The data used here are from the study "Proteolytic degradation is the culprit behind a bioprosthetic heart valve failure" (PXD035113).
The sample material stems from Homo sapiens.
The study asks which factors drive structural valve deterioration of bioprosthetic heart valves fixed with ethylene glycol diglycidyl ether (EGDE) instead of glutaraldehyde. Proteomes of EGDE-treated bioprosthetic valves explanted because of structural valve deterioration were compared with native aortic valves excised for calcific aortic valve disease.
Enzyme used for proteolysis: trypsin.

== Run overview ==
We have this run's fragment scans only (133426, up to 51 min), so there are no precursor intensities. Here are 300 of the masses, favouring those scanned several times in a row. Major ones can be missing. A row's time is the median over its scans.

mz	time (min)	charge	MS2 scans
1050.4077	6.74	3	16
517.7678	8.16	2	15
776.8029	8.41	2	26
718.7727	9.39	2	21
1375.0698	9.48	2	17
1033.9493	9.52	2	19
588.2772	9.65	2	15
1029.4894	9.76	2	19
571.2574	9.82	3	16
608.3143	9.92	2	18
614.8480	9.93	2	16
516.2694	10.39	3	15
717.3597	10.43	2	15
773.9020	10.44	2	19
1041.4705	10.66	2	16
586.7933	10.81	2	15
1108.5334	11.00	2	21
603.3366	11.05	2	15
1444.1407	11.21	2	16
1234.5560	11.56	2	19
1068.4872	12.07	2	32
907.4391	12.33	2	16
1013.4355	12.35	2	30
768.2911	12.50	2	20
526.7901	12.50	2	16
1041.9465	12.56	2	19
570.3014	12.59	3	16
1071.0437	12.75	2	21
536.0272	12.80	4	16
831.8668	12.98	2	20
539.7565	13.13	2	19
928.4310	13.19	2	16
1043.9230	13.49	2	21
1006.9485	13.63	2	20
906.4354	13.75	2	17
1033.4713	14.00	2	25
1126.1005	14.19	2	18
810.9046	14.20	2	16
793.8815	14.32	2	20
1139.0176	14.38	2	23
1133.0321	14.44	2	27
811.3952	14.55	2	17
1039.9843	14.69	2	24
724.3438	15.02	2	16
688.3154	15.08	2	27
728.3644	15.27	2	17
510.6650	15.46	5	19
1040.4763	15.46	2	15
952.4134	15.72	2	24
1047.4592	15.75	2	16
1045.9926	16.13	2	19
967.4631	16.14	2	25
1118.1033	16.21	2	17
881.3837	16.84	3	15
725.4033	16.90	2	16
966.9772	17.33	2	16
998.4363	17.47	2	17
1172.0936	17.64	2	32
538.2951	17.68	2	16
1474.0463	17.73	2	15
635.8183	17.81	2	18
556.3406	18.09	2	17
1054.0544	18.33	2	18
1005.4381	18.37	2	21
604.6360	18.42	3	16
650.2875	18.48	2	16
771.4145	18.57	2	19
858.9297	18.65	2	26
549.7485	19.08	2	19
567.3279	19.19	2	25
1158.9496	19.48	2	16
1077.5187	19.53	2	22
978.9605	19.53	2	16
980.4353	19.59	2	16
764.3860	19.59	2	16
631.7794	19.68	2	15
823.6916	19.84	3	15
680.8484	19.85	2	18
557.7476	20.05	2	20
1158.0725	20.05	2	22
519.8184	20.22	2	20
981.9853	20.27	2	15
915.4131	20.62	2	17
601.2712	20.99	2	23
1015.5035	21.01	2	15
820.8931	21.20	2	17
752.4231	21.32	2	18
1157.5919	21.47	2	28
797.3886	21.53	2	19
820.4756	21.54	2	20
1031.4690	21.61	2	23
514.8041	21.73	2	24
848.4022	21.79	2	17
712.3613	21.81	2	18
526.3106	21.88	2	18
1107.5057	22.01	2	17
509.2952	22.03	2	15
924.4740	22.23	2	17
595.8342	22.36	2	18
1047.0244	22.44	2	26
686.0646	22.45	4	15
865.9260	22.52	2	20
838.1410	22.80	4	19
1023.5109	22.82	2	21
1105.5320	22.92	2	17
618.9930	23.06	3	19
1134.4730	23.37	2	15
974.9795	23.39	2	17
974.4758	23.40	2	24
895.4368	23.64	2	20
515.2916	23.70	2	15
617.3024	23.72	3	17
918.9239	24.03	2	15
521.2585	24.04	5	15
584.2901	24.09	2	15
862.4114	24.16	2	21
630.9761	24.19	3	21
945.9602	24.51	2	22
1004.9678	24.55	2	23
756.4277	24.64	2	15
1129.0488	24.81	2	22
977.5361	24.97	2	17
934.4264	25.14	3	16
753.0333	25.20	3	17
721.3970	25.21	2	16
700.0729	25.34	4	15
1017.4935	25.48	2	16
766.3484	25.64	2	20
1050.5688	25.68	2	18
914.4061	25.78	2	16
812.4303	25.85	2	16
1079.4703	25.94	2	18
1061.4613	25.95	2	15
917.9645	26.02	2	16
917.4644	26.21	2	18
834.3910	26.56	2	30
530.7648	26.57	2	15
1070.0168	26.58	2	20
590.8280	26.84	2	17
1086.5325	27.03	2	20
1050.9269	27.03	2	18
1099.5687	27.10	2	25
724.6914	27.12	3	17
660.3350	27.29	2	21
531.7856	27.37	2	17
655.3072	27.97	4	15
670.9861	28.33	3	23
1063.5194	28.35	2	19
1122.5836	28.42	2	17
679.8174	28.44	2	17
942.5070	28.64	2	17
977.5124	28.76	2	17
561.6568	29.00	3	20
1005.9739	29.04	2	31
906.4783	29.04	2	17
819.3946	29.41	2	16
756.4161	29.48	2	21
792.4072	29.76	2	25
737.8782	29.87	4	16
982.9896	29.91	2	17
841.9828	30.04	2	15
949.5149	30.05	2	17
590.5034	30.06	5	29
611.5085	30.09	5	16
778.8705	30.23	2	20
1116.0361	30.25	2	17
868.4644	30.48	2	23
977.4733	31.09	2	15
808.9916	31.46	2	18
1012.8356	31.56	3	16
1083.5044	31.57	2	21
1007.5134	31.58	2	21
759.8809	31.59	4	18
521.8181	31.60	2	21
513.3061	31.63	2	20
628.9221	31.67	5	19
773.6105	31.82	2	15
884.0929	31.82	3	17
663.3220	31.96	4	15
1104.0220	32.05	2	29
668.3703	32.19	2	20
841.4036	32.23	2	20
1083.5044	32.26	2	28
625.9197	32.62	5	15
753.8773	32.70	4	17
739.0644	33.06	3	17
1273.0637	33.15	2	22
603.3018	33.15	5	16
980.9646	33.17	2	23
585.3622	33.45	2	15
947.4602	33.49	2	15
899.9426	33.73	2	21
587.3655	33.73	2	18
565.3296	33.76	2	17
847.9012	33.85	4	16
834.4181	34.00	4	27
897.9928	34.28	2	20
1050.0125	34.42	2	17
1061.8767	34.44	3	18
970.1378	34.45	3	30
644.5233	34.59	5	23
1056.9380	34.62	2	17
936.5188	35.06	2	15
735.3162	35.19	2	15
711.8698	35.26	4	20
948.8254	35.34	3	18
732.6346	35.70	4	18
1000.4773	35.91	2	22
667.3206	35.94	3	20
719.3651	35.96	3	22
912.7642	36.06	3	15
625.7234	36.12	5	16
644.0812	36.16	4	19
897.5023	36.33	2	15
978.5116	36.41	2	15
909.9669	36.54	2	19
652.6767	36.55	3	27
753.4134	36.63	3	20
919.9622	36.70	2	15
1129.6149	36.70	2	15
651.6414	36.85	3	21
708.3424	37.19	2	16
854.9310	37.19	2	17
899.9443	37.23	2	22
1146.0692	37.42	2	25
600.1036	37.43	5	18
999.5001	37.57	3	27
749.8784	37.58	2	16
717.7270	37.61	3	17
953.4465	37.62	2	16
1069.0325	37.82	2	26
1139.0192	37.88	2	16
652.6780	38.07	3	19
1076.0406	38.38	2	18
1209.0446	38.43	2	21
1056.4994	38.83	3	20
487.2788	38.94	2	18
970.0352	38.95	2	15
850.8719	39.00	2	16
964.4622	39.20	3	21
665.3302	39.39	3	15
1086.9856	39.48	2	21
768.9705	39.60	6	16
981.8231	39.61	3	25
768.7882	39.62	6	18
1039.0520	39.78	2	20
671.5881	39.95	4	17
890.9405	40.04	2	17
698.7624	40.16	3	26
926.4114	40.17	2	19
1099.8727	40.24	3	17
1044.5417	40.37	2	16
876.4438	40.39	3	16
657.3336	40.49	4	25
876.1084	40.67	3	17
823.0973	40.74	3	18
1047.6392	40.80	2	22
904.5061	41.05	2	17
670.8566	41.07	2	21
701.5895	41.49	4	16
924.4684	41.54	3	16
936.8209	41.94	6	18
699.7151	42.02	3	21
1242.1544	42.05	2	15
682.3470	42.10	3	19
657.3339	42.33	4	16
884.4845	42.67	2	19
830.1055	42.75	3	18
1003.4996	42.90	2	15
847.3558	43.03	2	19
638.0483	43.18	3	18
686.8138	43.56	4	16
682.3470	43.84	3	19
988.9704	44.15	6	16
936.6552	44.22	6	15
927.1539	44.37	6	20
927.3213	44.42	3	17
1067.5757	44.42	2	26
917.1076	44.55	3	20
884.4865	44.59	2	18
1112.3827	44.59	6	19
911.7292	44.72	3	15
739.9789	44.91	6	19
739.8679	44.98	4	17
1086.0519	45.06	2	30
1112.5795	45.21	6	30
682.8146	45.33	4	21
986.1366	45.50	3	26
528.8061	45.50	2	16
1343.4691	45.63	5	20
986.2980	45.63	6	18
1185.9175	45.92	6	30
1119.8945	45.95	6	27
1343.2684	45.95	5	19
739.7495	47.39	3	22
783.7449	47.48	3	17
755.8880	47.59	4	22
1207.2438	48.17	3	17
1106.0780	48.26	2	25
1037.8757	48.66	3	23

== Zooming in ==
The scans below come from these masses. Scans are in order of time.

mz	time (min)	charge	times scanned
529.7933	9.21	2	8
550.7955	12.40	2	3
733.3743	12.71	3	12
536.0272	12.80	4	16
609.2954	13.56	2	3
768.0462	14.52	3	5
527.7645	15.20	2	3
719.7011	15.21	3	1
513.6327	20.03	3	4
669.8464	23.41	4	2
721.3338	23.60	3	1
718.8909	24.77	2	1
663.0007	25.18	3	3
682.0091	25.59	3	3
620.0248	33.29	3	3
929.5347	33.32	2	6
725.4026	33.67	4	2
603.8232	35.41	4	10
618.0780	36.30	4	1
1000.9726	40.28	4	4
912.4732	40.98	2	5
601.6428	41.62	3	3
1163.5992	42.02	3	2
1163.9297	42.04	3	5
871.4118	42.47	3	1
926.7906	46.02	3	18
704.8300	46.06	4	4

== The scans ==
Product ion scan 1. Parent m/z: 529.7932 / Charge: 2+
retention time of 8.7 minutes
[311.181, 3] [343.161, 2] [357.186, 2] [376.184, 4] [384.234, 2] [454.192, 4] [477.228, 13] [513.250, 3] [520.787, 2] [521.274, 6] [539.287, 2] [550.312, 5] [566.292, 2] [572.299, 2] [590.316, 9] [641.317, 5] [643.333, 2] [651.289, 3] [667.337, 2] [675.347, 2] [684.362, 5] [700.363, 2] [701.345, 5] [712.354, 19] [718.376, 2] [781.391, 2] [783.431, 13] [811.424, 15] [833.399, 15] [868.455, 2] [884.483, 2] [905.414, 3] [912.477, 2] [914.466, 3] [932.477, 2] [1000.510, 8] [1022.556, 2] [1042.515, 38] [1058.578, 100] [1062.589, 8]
Assigned peaks:
| m/z | ion |
|---|---|
| 675.347 | y6 |
| 384.234 | b3 |
| 641.317 | b5 |
| 712.354 | b6 |
| 811.424 | b7 |
| 912.477 | b8 |
| 684.362 | a6 |
| 783.431 | a7 |
| 520.787 | parent-H2O 2+ |
| 521.274 | parent-NH3 2+ |
| 1058.578 | parent |
Match: RNIPC(+57.02)AVTK
Chance of being right: 0.98

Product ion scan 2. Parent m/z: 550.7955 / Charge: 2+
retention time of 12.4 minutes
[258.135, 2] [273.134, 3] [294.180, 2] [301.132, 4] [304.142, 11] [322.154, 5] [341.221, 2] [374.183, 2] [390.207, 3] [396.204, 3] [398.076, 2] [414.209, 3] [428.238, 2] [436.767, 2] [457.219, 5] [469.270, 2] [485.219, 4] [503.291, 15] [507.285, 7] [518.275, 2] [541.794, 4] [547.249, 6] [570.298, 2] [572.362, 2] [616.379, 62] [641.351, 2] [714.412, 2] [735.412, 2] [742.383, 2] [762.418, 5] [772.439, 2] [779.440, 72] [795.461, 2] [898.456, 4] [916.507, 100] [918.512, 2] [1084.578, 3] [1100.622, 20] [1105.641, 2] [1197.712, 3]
Assigned peaks:
| m/z | ion |
|---|---|
| 390.207 | y3 |
| 503.291 | y4 |
| 616.379 | y5 |
| 779.440 | y6 |
| 916.507 | y7 |
| 507.285 | y8 2+ |
| 322.154 | b3 |
| 485.219 | b4 |
| 762.418 | y6-NH3 |
| 304.142 | b3-H2O |
| 457.219 | a4 |
| 541.794 | parent-H2O 2+ |
| 273.134 | HY-CO internal |
| 301.132 | HY internal |
| 341.221 | ILN internal |
Match: SPHYILNTR
Chance of being right: 0.99

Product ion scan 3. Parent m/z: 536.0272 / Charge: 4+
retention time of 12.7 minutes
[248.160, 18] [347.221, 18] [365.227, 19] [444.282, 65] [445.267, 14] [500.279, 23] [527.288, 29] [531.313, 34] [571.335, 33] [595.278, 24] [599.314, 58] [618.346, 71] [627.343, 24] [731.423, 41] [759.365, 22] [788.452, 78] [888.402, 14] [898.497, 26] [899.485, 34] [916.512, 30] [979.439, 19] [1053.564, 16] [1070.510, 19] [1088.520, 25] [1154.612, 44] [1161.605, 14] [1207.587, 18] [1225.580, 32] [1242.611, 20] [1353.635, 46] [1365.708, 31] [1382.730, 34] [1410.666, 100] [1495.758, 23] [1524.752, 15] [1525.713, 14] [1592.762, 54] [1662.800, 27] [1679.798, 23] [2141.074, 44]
Assigned peaks:
| m/z | ion |
|---|---|
| 248.160 | y2 |
| 444.282 | y4 |
| 531.313 | y5 |
| 618.346 | y6 |
| 731.423 | y7 |
| 788.452 | y8 |
| 916.512 | y9 |
| 1053.564 | y10 |
| 527.288 | y10 2+ |
| 1154.612 | y11 |
| 627.343 | y12 2+ |
| 1382.730 | y13 |
| 365.227 | b3 |
| 759.365 | b6 |
| 888.402 | b7 |
| 1088.520 | b9 |
| 1225.580 | b10 |
| 1353.635 | b11 |
| 1410.666 | b12 |
| 898.497 | y9-H2O |
| 899.485 | y9-NH3 |
| 1365.708 | y13-NH3 |
| 1524.752 | y14-H2O |
| 347.221 | b3-H2O |
| 1070.510 | b9-H2O |
| 1592.762 | b14-H2O |
| 1679.798 | b15-H2O |
| 2141.074 | parent |
Match: HKVYAC(+57.02)EVTHQGLSSPVTK
Chance of being right: 0.99

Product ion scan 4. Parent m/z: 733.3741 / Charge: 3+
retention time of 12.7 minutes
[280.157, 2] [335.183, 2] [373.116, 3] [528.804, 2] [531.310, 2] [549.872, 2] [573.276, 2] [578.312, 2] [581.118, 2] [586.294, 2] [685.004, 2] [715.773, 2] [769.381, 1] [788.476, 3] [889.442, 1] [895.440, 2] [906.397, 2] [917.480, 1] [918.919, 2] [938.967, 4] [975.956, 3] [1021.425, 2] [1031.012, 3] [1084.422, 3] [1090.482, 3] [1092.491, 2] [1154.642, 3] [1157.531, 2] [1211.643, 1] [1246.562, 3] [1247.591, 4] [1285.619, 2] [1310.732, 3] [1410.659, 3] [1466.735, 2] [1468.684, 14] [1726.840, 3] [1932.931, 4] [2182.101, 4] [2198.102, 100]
Assigned peaks:
| m/z | ion |
|---|---|
| 531.310 | y5 |
| 1211.643 | y11 |
| 1310.732 | y12 |
| 1932.931 | y17 |
| 1031.012 | y18 2+ |
| 1410.659 | b11 |
| 2198.102 | parent |
Match: HKVYAC(+57.02)EVTH(+57.02)QGLSSPVTK
Chance of being right: 0.25
Alternatives: HKVYAC(+57.02)E(+57.02)VTHQGLSSPVTK (0.05)
These differ only in where the modification sits.

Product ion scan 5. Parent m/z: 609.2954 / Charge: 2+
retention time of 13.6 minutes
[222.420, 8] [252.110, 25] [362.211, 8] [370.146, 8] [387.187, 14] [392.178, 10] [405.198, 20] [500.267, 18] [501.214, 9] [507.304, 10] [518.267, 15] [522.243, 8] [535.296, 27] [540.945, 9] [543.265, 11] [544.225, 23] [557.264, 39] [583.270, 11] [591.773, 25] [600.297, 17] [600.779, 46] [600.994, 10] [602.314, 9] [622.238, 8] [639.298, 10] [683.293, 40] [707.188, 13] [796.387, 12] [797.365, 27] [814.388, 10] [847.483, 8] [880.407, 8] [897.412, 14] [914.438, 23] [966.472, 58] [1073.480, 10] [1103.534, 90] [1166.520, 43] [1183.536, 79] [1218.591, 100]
Assigned peaks:
| m/z | ion |
|---|---|
| 405.198 | y3 |
| 683.293 | y5 |
| 796.387 | y6 |
| 966.472 | y8 |
| 1103.534 | y9 |
| 252.110 | b2 |
| 535.296 | b5 |
| 387.187 | y3-H2O |
| 543.265 | y9-H2O 2+ |
| 518.267 | b5-NH3 |
| 507.304 | a5 |
| 600.297 | parent-H2O 2+ |
| 600.779 | parent-NH3 2+ |
Match: NHGILYDEEK
Chance of being right: 0.98

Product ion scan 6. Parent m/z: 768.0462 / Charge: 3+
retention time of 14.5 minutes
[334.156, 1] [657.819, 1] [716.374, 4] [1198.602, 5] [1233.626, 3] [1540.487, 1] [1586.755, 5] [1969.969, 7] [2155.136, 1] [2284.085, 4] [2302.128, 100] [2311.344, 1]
Assigned peaks:
| m/z | ion |
|---|---|
| 716.374 | y7 |
| 334.156 | b2 |
| 1198.602 | b9 |
| 1586.755 | b13 |
| 2302.128 | parent |
Match: FWKDN(+0.98)LQHKDSSVPNTGTAR
Chance of being right: 0.35
Alternatives: FWKDNLQ(+0.98)HKDSSVPNTGTAR (0.15)
These differ only in where the modification sits.

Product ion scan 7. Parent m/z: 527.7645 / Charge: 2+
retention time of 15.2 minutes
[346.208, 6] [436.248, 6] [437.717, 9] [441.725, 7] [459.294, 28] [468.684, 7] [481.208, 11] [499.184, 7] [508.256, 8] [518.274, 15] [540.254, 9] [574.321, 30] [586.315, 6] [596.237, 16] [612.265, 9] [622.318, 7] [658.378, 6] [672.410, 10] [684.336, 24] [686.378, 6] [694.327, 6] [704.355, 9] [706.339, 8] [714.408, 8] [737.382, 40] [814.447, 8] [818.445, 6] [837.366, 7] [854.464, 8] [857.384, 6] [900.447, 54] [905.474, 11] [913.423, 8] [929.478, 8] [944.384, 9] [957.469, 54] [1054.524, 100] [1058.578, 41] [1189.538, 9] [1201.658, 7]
Assigned peaks:
| m/z | ion |
|---|---|
| 346.208 | y3 |
| 459.294 | y4 |
| 574.321 | y5 |
| 737.382 | y6 |
| 900.447 | y7 |
| 957.469 | y8 |
| 481.208 | b4 |
| 596.237 | b5 |
| 441.725 | y7-H2O 2+ |
| 1054.524 | parent |
| 499.184 | GYYD internal |
Match: PGYYDIQAK
Chance of being right: 0.99

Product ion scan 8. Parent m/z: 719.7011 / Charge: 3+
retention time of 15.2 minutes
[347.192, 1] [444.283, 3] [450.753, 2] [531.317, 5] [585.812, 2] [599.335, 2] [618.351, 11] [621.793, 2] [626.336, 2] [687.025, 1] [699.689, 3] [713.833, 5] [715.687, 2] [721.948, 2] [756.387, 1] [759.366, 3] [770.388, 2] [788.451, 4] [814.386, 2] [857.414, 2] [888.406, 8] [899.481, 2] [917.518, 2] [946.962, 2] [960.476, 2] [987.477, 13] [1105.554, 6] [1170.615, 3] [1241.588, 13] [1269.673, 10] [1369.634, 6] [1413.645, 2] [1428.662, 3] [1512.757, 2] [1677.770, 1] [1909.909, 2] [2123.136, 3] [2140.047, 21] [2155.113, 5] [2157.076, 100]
Compared with scan 3, this peptide measures about 16.00 Da heavier. The peaks in common include that scan's b6, b7, y4, y5, y6 and y8. Shifted by that mass: scan 3's b10 to 1241.588, b11 to 1369.634, y11 to 1170.615.
Assigned peaks:
| m/z | ion |
|---|---|
| 444.283 | y4 |
| 531.317 | y5 |
| 618.351 | y6 |
| 788.451 | y8 |
| 1170.615 | y11 |
| 585.812 | y11 2+ |
| 1269.673 | y12 |
| 599.335 | b5 |
| 759.366 | b6 |
| 888.406 | b7 |
| 987.477 | b8 |
| 1241.588 | b10 |
| 1369.634 | b11 |
| 713.833 | b12 2+ |
| 857.414 | b15 2+ |
| 1909.909 | b17 |
| 899.481 | y9-NH3 |
| 626.336 | y12-H2O 2+ |
| 946.962 | b17-NH3 2+ |
| 2157.076 | parent |
Match: HKVYAC(+57.02)EVTH(+15.99)QGLSSPVTK
Chance of being right: 0.75

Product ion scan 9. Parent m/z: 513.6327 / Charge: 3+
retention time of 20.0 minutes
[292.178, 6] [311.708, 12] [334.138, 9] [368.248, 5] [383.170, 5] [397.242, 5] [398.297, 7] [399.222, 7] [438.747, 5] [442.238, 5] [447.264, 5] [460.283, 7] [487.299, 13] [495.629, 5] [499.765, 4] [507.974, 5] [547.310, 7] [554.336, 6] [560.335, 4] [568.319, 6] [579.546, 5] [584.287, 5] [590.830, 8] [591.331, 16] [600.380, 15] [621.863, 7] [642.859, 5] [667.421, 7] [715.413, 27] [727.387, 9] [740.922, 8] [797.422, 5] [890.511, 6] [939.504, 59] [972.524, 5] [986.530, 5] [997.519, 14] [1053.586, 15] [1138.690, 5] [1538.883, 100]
Assigned peaks:
| m/z | ion |
|---|---|
| 487.299 | y4 |
| 600.380 | y5 |
| 715.413 | y6 |
| 939.504 | b8 |
| 590.830 | b10 2+ |
| 292.178 | y5-NH3 2+ |
| 1538.883 | parent |
Match: RVT(-18.01)IM(+15.99)PKDIQLAR
Chance of being right: 0.30

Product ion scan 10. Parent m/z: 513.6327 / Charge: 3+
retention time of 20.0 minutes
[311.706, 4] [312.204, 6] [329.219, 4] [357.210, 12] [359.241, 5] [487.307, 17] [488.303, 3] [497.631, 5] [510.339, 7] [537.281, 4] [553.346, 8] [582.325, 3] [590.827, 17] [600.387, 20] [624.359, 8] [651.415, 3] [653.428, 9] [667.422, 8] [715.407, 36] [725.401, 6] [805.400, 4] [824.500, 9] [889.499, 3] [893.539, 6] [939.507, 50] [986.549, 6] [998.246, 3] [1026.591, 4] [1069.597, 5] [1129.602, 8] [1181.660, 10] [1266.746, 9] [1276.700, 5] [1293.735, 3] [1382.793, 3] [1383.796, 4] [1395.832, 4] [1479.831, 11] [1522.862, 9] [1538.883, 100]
Assigned peaks:
| m/z | ion |
|---|---|
| 359.241 | y3 |
| 487.307 | y4 |
| 600.387 | y5 |
| 715.407 | y6 |
| 1382.793 | y12 |
| 939.507 | b8 |
| 590.827 | b10 2+ |
| 1293.735 | b11 |
| 1069.597 | y9-H2O |
| 582.325 | b10-NH3 2+ |
| 1276.700 | b11-NH3 |
| 1538.883 | parent |
| 1383.796 | y12 M+1 |
Match: RVT(-18.01)IM(+15.99)PKDIQLAR
Chance of being right: 0.65

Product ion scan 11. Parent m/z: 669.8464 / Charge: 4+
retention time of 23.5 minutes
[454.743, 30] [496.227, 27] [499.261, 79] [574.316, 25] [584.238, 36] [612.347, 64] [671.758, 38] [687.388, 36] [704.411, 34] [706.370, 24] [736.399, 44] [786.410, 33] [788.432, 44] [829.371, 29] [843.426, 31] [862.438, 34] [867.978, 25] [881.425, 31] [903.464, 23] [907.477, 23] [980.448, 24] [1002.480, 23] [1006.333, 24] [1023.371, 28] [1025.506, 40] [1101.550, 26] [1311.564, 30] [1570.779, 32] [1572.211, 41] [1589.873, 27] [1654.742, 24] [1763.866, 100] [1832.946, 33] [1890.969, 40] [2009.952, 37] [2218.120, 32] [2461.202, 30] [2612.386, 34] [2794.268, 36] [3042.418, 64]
Assigned peaks:
| m/z | ion |
|---|---|
| 499.261 | y5 |
| 612.347 | y6 |
| 786.410 | y8 |
| 843.426 | y9 |
| 574.316 | b5 |
| 687.388 | b6 |
| 907.477 | b8 |
| 736.399 | b14 2+ |
| 1890.969 | b19 |
| 1101.550 | y12-NH3 |
Match: SHVHLIGYSLGAHVSGFAGSSIGGTHK
Chance of being right: 0.90

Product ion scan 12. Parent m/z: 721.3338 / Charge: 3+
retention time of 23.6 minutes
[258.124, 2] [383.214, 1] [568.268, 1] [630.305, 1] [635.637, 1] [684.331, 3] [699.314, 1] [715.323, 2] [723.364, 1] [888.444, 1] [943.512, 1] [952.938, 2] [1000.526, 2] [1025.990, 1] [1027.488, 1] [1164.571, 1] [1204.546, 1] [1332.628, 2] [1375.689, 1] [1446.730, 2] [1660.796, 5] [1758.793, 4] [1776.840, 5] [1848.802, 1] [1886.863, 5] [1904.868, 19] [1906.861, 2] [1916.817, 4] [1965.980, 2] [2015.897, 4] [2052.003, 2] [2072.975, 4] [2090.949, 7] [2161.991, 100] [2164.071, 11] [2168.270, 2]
Assigned peaks:
| m/z | ion |
|---|---|
| 383.214 | y6 2+ |
| 1660.796 | y13 |
| 1904.868 | y15 |
| 952.938 | y15 2+ |
| 2090.949 | y16 |
| 258.124 | b2 |
| 1916.817 | b15 |
| 2015.897 | b16 |
| 1758.793 | y14-NH3 |
| 1886.863 | y15-H2O |
| 715.323 | parent-H2O 3+ |
| 2161.991 | parent |
Match: AWEDTLDKYC(+57.02)DREYAVK
Chance of being right: 0.90

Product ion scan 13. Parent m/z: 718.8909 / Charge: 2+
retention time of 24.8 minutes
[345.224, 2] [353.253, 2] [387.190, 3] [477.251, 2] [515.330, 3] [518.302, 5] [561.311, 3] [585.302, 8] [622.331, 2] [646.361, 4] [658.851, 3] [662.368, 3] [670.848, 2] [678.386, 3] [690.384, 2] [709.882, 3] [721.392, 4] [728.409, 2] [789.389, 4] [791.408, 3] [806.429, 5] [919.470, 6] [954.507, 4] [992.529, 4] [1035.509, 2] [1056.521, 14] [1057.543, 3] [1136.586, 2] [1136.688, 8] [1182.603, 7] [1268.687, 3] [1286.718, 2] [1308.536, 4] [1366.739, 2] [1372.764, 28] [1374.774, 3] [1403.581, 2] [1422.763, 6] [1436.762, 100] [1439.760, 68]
Assigned peaks:
| m/z | ion |
|---|---|
| 345.224 | y3 |
| 515.330 | y5 |
| 662.368 | y6 |
| 791.408 | y7 |
| 919.470 | y8 |
| 1056.521 | y9 |
| 585.302 | y10 2+ |
| 1268.687 | y11 |
| 518.302 | b5 |
| 646.361 | b6 |
| 1035.509 | b9 |
| 992.529 | y9-CH4SO |
| 709.882 | parent-H2O 2+ |
| 1436.762 | parent |
Match: APVIHQEM(+15.99)IGGLR
Chance of being right: 0.99

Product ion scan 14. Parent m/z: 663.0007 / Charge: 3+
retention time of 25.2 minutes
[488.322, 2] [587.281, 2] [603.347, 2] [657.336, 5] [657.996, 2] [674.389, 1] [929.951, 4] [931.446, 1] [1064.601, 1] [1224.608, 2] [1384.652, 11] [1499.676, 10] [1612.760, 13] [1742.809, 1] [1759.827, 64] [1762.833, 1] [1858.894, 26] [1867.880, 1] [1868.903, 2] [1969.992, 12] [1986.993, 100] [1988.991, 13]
Assigned peaks:
| m/z | ion |
|---|---|
| 674.389 | y5 |
| 1064.601 | y8 |
| 1224.608 | y9 |
| 1384.652 | y10 |
| 1499.676 | y11 |
| 1612.760 | y12 |
| 1759.827 | y13 |
| 587.281 | y13 3+ |
| 1858.894 | y14 |
| 929.951 | y14 2+ |
| 488.322 | b4 |
| 603.347 | b5 |
| 1742.809 | y13-NH3 |
| 657.336 | parent-NH3 3+ |
| 1986.993 | parent |
Match: KVFLDC(+57.02)C(+57.02)NYITELRR
Chance of being right: 0.99

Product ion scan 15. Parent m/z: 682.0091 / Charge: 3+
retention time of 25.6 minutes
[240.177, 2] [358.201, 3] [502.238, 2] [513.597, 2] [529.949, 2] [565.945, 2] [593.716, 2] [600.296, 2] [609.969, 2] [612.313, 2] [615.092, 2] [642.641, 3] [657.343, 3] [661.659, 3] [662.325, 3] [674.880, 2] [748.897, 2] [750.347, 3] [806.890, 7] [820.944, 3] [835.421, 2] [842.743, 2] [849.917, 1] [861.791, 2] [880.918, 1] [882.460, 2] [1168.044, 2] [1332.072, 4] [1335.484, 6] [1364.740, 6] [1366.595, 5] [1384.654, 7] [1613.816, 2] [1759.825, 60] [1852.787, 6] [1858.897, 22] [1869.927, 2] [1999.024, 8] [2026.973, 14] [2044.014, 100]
Assigned peaks:
| m/z | ion |
|---|---|
| 1384.654 | y10 |
| 750.347 | y11 2+ |
| 806.890 | y12 2+ |
| 1759.825 | y13 |
| 1858.897 | y14 |
| 1869.927 | b14 |
| 2044.014 | parent |
Match: (+57.02)-KVFLDC(+57.02)C(+57.02)NYITELRR
Chance of being right: 0.30
Alternatives: K(+57.02)VFLDC(+57.02)C(+57.02)NYITELRR (0.10)
These differ only in where the modification sits.

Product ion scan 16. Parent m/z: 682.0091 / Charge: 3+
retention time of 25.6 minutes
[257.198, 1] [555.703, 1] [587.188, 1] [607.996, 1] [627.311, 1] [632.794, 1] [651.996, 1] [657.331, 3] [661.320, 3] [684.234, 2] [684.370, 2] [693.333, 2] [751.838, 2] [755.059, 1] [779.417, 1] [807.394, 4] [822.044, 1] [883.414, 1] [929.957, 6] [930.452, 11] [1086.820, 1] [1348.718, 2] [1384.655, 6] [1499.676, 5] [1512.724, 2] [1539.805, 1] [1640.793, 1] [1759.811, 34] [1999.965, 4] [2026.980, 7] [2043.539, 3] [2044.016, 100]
Assigned peaks:
| m/z | ion |
|---|---|
| 1384.655 | y10 |
| 1499.676 | y11 |
| 1759.811 | y13 |
| 929.957 | y14 2+ |
| 257.198 | a2 |
| 2044.016 | parent |
| 930.452 | y14 2+ M+1 |
Match: (+57.02)-KVFLDC(+57.02)C(+57.02)NYITELRR
Chance of being right: 0.30
Alternatives: K(+57.02)VFLDC(+57.02)C(+57.02)NYITELRR (0.10)
These differ only in where the modification sits.

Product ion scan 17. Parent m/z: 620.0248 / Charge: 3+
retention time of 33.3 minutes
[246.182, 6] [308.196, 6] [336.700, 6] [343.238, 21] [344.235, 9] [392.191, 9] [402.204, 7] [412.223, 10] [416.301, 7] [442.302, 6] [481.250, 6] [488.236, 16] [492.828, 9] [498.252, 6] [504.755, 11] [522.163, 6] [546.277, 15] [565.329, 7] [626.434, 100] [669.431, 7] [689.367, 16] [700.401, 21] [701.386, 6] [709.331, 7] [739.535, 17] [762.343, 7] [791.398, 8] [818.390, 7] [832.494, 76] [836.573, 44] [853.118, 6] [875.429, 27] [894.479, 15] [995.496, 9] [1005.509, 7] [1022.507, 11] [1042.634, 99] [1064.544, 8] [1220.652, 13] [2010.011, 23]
Assigned peaks:
| m/z | ion |
|---|---|
| 416.301 | y3 |
| 626.434 | y5 |
| 836.573 | y7 |
| 689.367 | b6 |
| 818.390 | b7 |
| 875.429 | b8 |
| 1022.507 | b9 |
| 308.196 | PLP internal |
Match: FNDKLAEGFPLPLLKR
Chance of being right: 0.90

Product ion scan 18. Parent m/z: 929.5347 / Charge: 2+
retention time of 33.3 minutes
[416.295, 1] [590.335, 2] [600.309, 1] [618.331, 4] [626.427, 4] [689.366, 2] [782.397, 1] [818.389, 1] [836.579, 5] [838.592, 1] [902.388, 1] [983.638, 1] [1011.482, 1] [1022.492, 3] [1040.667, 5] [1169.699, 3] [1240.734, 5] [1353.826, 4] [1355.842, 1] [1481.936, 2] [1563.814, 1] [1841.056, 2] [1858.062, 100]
The same neutral mass as scan 17, at another charge and at about the same time. The peaks in common include scan 17's b6, b7, b9, y3, y5 and y7.
Assigned peaks:
| m/z | ion |
|---|---|
| 416.295 | y3 |
| 626.427 | y5 |
| 836.579 | y7 |
| 983.638 | y8 |
| 1040.667 | y9 |
| 1169.699 | y10 |
| 1240.734 | y11 |
| 1353.826 | y12 |
| 1481.936 | y13 |
| 618.331 | b5 |
| 689.366 | b6 |
| 818.389 | b7 |
| 1022.492 | b9 |
| 600.309 | b5-H2O |
| 1858.062 | parent |
Match: FNDKLAEGFPLPLLKR
Chance of being right: 0.99

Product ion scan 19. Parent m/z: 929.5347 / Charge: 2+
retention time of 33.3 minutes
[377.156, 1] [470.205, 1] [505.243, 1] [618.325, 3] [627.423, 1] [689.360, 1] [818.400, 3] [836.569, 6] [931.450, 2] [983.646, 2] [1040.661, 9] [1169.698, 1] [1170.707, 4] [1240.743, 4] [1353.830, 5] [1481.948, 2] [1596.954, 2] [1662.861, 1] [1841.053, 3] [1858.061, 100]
The same precursor as scan 18 and at about the same time. The peaks in common include scan 18's b7, y7, y8, y9, y10, y11, y12 and y13.
Assigned peaks:
| m/z | ion |
|---|---|
| 836.569 | y7 |
| 983.646 | y8 |
| 1040.661 | y9 |
| 1169.698 | y10 |
| 1240.743 | y11 |
| 1353.830 | y12 |
| 1481.948 | y13 |
| 1596.954 | y14 |
| 505.243 | b4 |
| 618.325 | b5 |
| 689.360 | b6 |
| 818.400 | b7 |
| 1858.061 | parent |
Match: FNDKLAEGFPLPLLKR
Chance of being right: 0.99

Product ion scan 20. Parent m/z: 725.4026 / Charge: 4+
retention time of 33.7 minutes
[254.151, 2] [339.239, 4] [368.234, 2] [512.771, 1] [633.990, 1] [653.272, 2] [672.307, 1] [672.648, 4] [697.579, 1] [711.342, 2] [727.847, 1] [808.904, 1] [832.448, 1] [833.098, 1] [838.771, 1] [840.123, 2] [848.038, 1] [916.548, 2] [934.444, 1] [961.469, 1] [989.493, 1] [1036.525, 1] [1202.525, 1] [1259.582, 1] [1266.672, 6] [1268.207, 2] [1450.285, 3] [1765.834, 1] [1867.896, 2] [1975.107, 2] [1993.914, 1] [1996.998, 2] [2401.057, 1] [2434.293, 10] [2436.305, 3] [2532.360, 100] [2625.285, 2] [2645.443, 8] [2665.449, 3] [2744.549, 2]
Assigned peaks:
| m/z | ion |
|---|---|
| 916.548 | y8 |
| 832.448 | y14 2+ |
| 1975.107 | y17 |
| 2532.360 | y22 |
| 1266.672 | y22 2+ |
| 2645.443 | y23 |
| 254.151 | b3 |
| 2665.449 | b24 |
Match: GPVLPPESFVVLHRPNQDQILTNLSK
Chance of being right: 0.90

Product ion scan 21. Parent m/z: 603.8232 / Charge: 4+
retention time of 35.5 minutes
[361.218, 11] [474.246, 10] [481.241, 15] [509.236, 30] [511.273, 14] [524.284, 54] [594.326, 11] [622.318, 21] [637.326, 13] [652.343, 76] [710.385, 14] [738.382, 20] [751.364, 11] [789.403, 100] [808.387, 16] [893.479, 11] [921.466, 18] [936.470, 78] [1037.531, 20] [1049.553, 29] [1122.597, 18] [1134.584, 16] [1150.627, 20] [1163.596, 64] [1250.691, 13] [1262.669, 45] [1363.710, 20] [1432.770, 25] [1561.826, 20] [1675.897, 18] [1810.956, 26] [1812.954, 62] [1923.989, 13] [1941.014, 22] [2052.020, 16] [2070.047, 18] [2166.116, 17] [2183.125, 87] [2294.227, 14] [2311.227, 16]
Assigned peaks:
| m/z | ion |
|---|---|
| 361.218 | y3 |
| 524.284 | y4 |
| 652.343 | y5 |
| 789.403 | y6 |
| 936.470 | y7 |
| 1049.553 | y8 |
| 1163.596 | y9 |
| 1262.669 | y10 |
| 1432.770 | y12 |
| 1561.826 | y13 |
| 1941.014 | y16 |
| 2070.047 | y17 |
| 2183.125 | y18 |
| 2311.227 | y19 |
| 738.382 | b6 |
| 1037.531 | b9 |
| 1150.627 | b10 |
| 1363.710 | b12 |
| 1923.989 | y16-NH3 |
| 2166.116 | y18-NH3 |
| 2294.227 | y19-NH3 |
| 710.385 | a6 |
| 509.236 | LEEH internal |
Match: TKLEEHLEGIVNIFHQYSVR
Chance of being right: 0.99

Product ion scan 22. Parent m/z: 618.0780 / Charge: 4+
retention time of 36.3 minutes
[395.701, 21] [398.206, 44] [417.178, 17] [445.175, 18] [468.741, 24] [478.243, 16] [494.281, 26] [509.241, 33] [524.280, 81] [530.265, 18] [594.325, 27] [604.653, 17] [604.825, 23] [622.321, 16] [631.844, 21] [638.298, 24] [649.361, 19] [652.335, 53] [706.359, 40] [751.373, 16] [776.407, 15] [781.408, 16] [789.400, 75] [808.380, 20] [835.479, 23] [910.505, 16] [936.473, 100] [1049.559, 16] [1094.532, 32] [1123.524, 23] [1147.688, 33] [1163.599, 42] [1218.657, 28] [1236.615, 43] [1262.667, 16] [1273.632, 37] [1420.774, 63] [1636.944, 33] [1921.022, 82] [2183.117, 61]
Assigned peaks:
| m/z | ion |
|---|---|
| 524.280 | y4 |
| 652.335 | y5 |
| 789.400 | y6 |
| 936.473 | y7 |
| 468.741 | y7 2+ |
| 1049.559 | y8 |
| 1163.599 | y9 |
| 1262.667 | y10 |
| 631.844 | y10 2+ |
| 781.408 | y13 2+ |
| 398.206 | b6 2+ |
| 1094.532 | b9 |
Match: TKLEEH(+57.02)LEGIVNIFHQYSVR
Chance of being right: 0.25
Alternatives: TK(+57.02)LEEHLEGIVNIFHQYSVR (0.20); TKLEE(+57.02)HLEGIVNIFHQYSVR (0.10); TKLE(+57.02)EHLEGIVNIFHQYSVR (0.10)
These differ only in where the modification sits.

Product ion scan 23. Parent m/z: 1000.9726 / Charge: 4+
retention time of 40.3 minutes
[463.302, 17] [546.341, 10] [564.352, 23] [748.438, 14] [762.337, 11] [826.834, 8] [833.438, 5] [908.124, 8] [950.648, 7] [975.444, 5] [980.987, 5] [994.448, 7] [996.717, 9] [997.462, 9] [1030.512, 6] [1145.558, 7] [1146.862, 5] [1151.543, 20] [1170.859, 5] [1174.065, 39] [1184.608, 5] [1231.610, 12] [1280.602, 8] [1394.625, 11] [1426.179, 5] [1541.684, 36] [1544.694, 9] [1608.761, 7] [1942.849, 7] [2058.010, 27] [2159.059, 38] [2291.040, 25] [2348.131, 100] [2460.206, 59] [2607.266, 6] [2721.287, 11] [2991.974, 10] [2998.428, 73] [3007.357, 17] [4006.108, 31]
Assigned peaks:
| m/z | ion |
|---|---|
| 980.987 | y16 2+ |
| 2058.010 | y17 |
| 2159.059 | y18 |
| 1145.558 | y19 2+ |
| 1174.065 | y20 2+ |
| 2460.206 | y21 |
| 2607.266 | y22 |
| 2721.287 | y23 |
| 463.302 | b4 |
| 564.352 | b5 |
| 748.438 | b7 |
| 1151.543 | b11 |
| 1280.602 | b12 |
| 1394.625 | b13 |
| 1541.684 | b14 |
| 546.341 | b5-H2O |
| 762.337 | b14-H2O 2+ |
| 996.717 | parent-NH3 4+ |
Match: HLIVTPSGC(+57.02)GEQ(+0.98)NM(+15.99)IGMTPTVIAVHYLDETEQWEK
Chance of being right: 0.60
Alternatives: HLIVTPSGC(+57.02)GEQN(+0.98)M(+15.99)IGMTPTVIAVHYLDETEQWEK (0.25)
These differ only in where the modification sits.

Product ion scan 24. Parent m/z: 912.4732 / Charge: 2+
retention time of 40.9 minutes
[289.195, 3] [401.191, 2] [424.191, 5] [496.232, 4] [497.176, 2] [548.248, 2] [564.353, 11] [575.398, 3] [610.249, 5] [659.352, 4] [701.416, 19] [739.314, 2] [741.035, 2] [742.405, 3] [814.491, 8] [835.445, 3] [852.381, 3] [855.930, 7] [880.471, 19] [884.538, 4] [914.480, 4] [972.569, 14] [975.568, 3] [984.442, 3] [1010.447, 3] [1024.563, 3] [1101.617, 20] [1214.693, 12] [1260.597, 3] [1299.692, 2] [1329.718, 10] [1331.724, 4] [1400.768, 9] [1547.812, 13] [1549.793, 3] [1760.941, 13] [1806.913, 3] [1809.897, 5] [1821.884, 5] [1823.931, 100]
Assigned peaks:
| m/z | ion |
|---|---|
| 564.353 | y4 |
| 701.416 | y5 |
| 814.491 | y6 |
| 972.569 | y8 |
| 1101.617 | y9 |
| 1214.693 | y10 |
| 1329.718 | y11 |
| 1400.768 | y12 |
| 1547.812 | y13 |
| 855.930 | y14 2+ |
| 424.191 | b3 |
| 610.249 | b5 |
| 852.381 | b7 |
| 1010.447 | b9 |
| 1260.597 | b11 |
| 880.471 | parent-CH4SO 2+ |
| 1823.931 | parent |
Match: IYM(+15.99)ADLESALHYILR
Chance of being right: 0.99

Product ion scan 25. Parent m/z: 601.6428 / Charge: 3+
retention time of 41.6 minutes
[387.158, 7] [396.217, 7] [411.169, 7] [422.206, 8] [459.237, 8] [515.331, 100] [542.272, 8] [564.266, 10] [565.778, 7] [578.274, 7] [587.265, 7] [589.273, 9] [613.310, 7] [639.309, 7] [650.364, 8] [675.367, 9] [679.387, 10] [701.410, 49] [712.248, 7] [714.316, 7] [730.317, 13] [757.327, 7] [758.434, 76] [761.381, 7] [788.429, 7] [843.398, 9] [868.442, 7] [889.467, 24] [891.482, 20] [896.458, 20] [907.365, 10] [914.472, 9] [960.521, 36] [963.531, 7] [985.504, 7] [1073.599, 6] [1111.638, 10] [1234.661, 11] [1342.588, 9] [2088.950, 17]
Assigned peaks:
| m/z | ion |
|---|---|
| 515.331 | y5 |
| 701.410 | y6 |
| 758.434 | y7 |
| 889.467 | y8 |
| 960.521 | y9 |
| 1073.599 | y10 |
| 730.317 | b7 |
| 843.398 | b8 |
Match: LGN(+0.98)GVQC(+57.02)LAMGWGLLGR
Chance of being right: 0.85

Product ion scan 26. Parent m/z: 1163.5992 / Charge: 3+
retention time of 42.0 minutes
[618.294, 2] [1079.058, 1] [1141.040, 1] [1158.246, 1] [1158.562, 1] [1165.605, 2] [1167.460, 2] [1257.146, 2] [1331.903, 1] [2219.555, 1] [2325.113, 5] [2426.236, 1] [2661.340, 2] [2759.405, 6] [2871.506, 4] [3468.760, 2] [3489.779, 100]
Assigned peaks:
| m/z | ion |
|---|---|
| 2871.506 | y26 |
| 618.294 | b5 |
| 1165.605 | b10 |
Match: DQFNLIVFSTEATQWRPSLVPASAENVNKAR
Chance of being right: 0.60

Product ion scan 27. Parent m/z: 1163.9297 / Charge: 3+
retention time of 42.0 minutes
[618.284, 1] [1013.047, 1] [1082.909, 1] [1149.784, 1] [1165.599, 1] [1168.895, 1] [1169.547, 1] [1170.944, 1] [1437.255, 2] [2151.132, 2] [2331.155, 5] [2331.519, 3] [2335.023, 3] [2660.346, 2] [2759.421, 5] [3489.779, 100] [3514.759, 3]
Assigned peaks:
| m/z | ion |
|---|---|
| 2660.346 | y24 |
| 2759.421 | y25 |
| 1082.909 | y29 3+ |
| 618.284 | b5 |
| 1165.599 | b10 |
| 3489.779 | parent |
Match: DQFNLIVFSTEATQWRPSLVPASAENVN(+0.98)KAR
Chance of being right: 0.20
Alternatives: DQFNLIVFSTEATQWRPSLVPASAEN(+0.98)VNKAR (0.20); DQFNLIVFSTEATQ(+0.98)WRPSLVPASAENVNKAR (0.05)
These differ only in where the modification sits.

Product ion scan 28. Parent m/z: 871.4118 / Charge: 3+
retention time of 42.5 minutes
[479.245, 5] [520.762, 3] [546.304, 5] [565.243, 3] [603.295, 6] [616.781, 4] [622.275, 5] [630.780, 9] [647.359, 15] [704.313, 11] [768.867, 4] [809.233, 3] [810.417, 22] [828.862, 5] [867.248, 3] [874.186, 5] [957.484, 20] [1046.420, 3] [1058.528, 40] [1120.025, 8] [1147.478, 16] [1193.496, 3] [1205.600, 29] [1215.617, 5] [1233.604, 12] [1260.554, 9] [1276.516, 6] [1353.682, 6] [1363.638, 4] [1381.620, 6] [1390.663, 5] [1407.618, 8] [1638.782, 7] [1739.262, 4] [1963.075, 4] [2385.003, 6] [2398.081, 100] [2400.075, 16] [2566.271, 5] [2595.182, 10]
Assigned peaks:
| m/z | ion |
|---|---|
| 546.304 | y4 |
| 810.417 | y6 |
| 957.484 | y7 |
| 479.245 | y7 2+ |
| 1058.528 | y8 |
| 1205.600 | y9 |
| 2398.081 | y18 |
| 1260.554 | b10 |
| 630.780 | b10 2+ |
| 1407.618 | b11 |
| 704.313 | b11 2+ |
| 520.762 | y8-H2O 2+ |
Match: TIC(+57.02)TYHPNC(+57.02)LFFTFYTNVWK
Chance of being right: 0.90

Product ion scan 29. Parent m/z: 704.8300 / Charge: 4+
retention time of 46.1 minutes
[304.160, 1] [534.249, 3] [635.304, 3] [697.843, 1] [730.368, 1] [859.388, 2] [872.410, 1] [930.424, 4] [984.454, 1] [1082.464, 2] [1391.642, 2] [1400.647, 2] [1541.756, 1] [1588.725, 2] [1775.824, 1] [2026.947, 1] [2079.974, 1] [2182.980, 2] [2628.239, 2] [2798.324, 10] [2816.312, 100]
Assigned peaks:
| m/z | ion |
|---|---|
| 304.160 | y2 |
| 534.249 | y4 |
| 635.304 | y5 |
| 859.388 | y7 |
| 930.424 | y8 |
| 2628.239 | y23 |
| 1082.464 | b10 |
| 2026.947 | b19-H2O |
| 2816.312 | parent |
Match: STQDTVIALDALSAYWIASHTTEER, carrying a calcium ion in place of two protons (+37.947 Da) at an undetermined site
Chance of being right: 0.40

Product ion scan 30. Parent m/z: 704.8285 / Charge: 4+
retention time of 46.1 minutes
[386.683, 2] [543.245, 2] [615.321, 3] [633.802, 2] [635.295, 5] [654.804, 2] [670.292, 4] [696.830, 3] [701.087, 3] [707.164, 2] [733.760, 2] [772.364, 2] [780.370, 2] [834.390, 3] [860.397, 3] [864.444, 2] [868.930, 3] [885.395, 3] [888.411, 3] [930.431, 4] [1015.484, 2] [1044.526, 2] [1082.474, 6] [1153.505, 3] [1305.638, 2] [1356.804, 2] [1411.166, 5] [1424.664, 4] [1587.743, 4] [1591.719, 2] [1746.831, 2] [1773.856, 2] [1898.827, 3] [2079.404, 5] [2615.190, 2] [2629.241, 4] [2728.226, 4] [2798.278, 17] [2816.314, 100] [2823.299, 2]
Assigned peaks:
| m/z | ion |
|---|---|
| 635.295 | y5 |
| 772.364 | y6 |
| 386.683 | y6 2+ |
| 930.431 | y8 |
| 696.830 | y11 2+ |
| 1082.474 | b10 |
| 1153.505 | b11 |
| 1424.664 | b14 |
| 1587.743 | b15 |
| 2816.314 | parent |
Match: STQDTVIALDALSAYWIASHTTEER and a calcium ion in place of two protons (+37.947 Da), position not fixed by the fragments
Chance of being right: 0.40

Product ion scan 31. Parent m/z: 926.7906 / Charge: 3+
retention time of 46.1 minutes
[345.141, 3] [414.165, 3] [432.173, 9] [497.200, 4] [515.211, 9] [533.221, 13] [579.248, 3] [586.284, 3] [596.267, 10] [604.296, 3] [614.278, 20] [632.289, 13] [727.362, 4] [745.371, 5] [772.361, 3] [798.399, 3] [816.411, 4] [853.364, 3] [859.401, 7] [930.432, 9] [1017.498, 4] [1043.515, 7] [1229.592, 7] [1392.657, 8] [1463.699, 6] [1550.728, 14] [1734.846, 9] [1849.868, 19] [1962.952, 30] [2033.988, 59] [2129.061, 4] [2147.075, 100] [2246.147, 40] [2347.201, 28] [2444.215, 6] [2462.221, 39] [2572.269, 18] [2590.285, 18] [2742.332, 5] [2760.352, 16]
Assigned peaks:
| m/z | ion |
|---|---|
| 772.361 | y6 |
| 859.401 | y7 |
| 930.432 | y8 |
| 1043.515 | y9 |
| 1229.592 | y10 |
| 1392.657 | y11 |
| 1463.699 | y12 |
| 1550.728 | y13 |
| 1734.846 | y15 |
| 1849.868 | y16 |
| 1962.952 | y17 |
| 2033.988 | y18 |
| 1017.498 | y18 2+ |
| 2147.075 | y19 |
| 2246.147 | y20 |
| 2347.201 | y21 |
| 2462.221 | y22 |
| 2590.285 | y23 |
| 432.173 | b4 |
| 533.221 | b5 |
| 632.289 | b6 |
| 745.371 | b7 |
| 816.411 | b8 |
| 2129.061 | y19-H2O |
| 2444.215 | y22-H2O |
| 2572.269 | y23-H2O |
| 414.165 | b4-H2O |
| 515.211 | b5-H2O |
| 614.278 | b6-H2O |
| 727.362 | b7-H2O |
| 798.399 | b8-H2O |
| 604.296 | a6 |
| 345.141 | TQD internal |
Match: STQDTVIALDALSAYWIASHTTEER
Chance of being right: 0.99

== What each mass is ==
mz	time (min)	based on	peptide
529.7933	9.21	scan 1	RNIPC(+57.02)AVTK
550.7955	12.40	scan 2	SPHYILNTR
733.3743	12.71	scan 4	HKVYAC(+57.02)EVTH(+57.02)QGLSSPVTK (only a guess)
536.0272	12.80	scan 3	HKVYAC(+57.02)EVTHQGLSSPVTK
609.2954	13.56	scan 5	NHGILYDEEK
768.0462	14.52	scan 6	FWKDN(+0.98)LQHKDSSVPNTGTAR (only a guess)
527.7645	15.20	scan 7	PGYYDIQAK
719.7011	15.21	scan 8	HKVYAC(+57.02)EVTH(+15.99)QGLSSPVTK (uncertain)
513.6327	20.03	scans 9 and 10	RVT(-18.01)IM(+15.99)PKDIQLAR (uncertain)
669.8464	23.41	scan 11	SHVHLIGYSLGAHVSGFAGSSIGGTHK
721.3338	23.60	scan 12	AWEDTLDKYC(+57.02)DREYAVK
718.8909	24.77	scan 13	APVIHQEM(+15.99)IGGLR
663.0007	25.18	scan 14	KVFLDC(+57.02)C(+57.02)NYITELRR
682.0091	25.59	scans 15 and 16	(+57.02)-KVFLDC(+57.02)C(+57.02)NYITELRR (only a guess)
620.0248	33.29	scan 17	FNDKLAEGFPLPLLKR
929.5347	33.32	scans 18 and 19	FNDKLAEGFPLPLLKR
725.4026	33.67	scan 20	GPVLPPESFVVLHRPNQDQILTNLSK
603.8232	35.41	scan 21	TKLEEHLEGIVNIFHQYSVR
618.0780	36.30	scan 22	TKLEEH(+57.02)LEGIVNIFHQYSVR (only a guess)
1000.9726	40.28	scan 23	HLIVTPSGC(+57.02)GEQ(+0.98)NM(+15.99)IGMTPTVIAVHYLDETEQWEK (site uncertain)
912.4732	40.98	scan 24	IYM(+15.99)ADLESALHYILR
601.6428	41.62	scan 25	LGN(+0.98)GVQC(+57.02)LAMGWGLLGR
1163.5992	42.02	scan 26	DQFNLIVFSTEATQWRPSLVPASAENVNKAR (uncertain)
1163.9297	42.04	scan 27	DQFNLIVFSTEATQWRPSLVPASAENVN(+0.98)KAR (only a guess)
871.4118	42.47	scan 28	TIC(+57.02)TYHPNC(+57.02)LFFTFYTNVWK
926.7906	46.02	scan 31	STQDTVIALDALSAYWIASHTTEER
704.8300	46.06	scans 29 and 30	STQDTVIALDALSAYWIASHTTEER plus a calcium ion in place of two protons (+37.947 Da), site not determined (only a guess)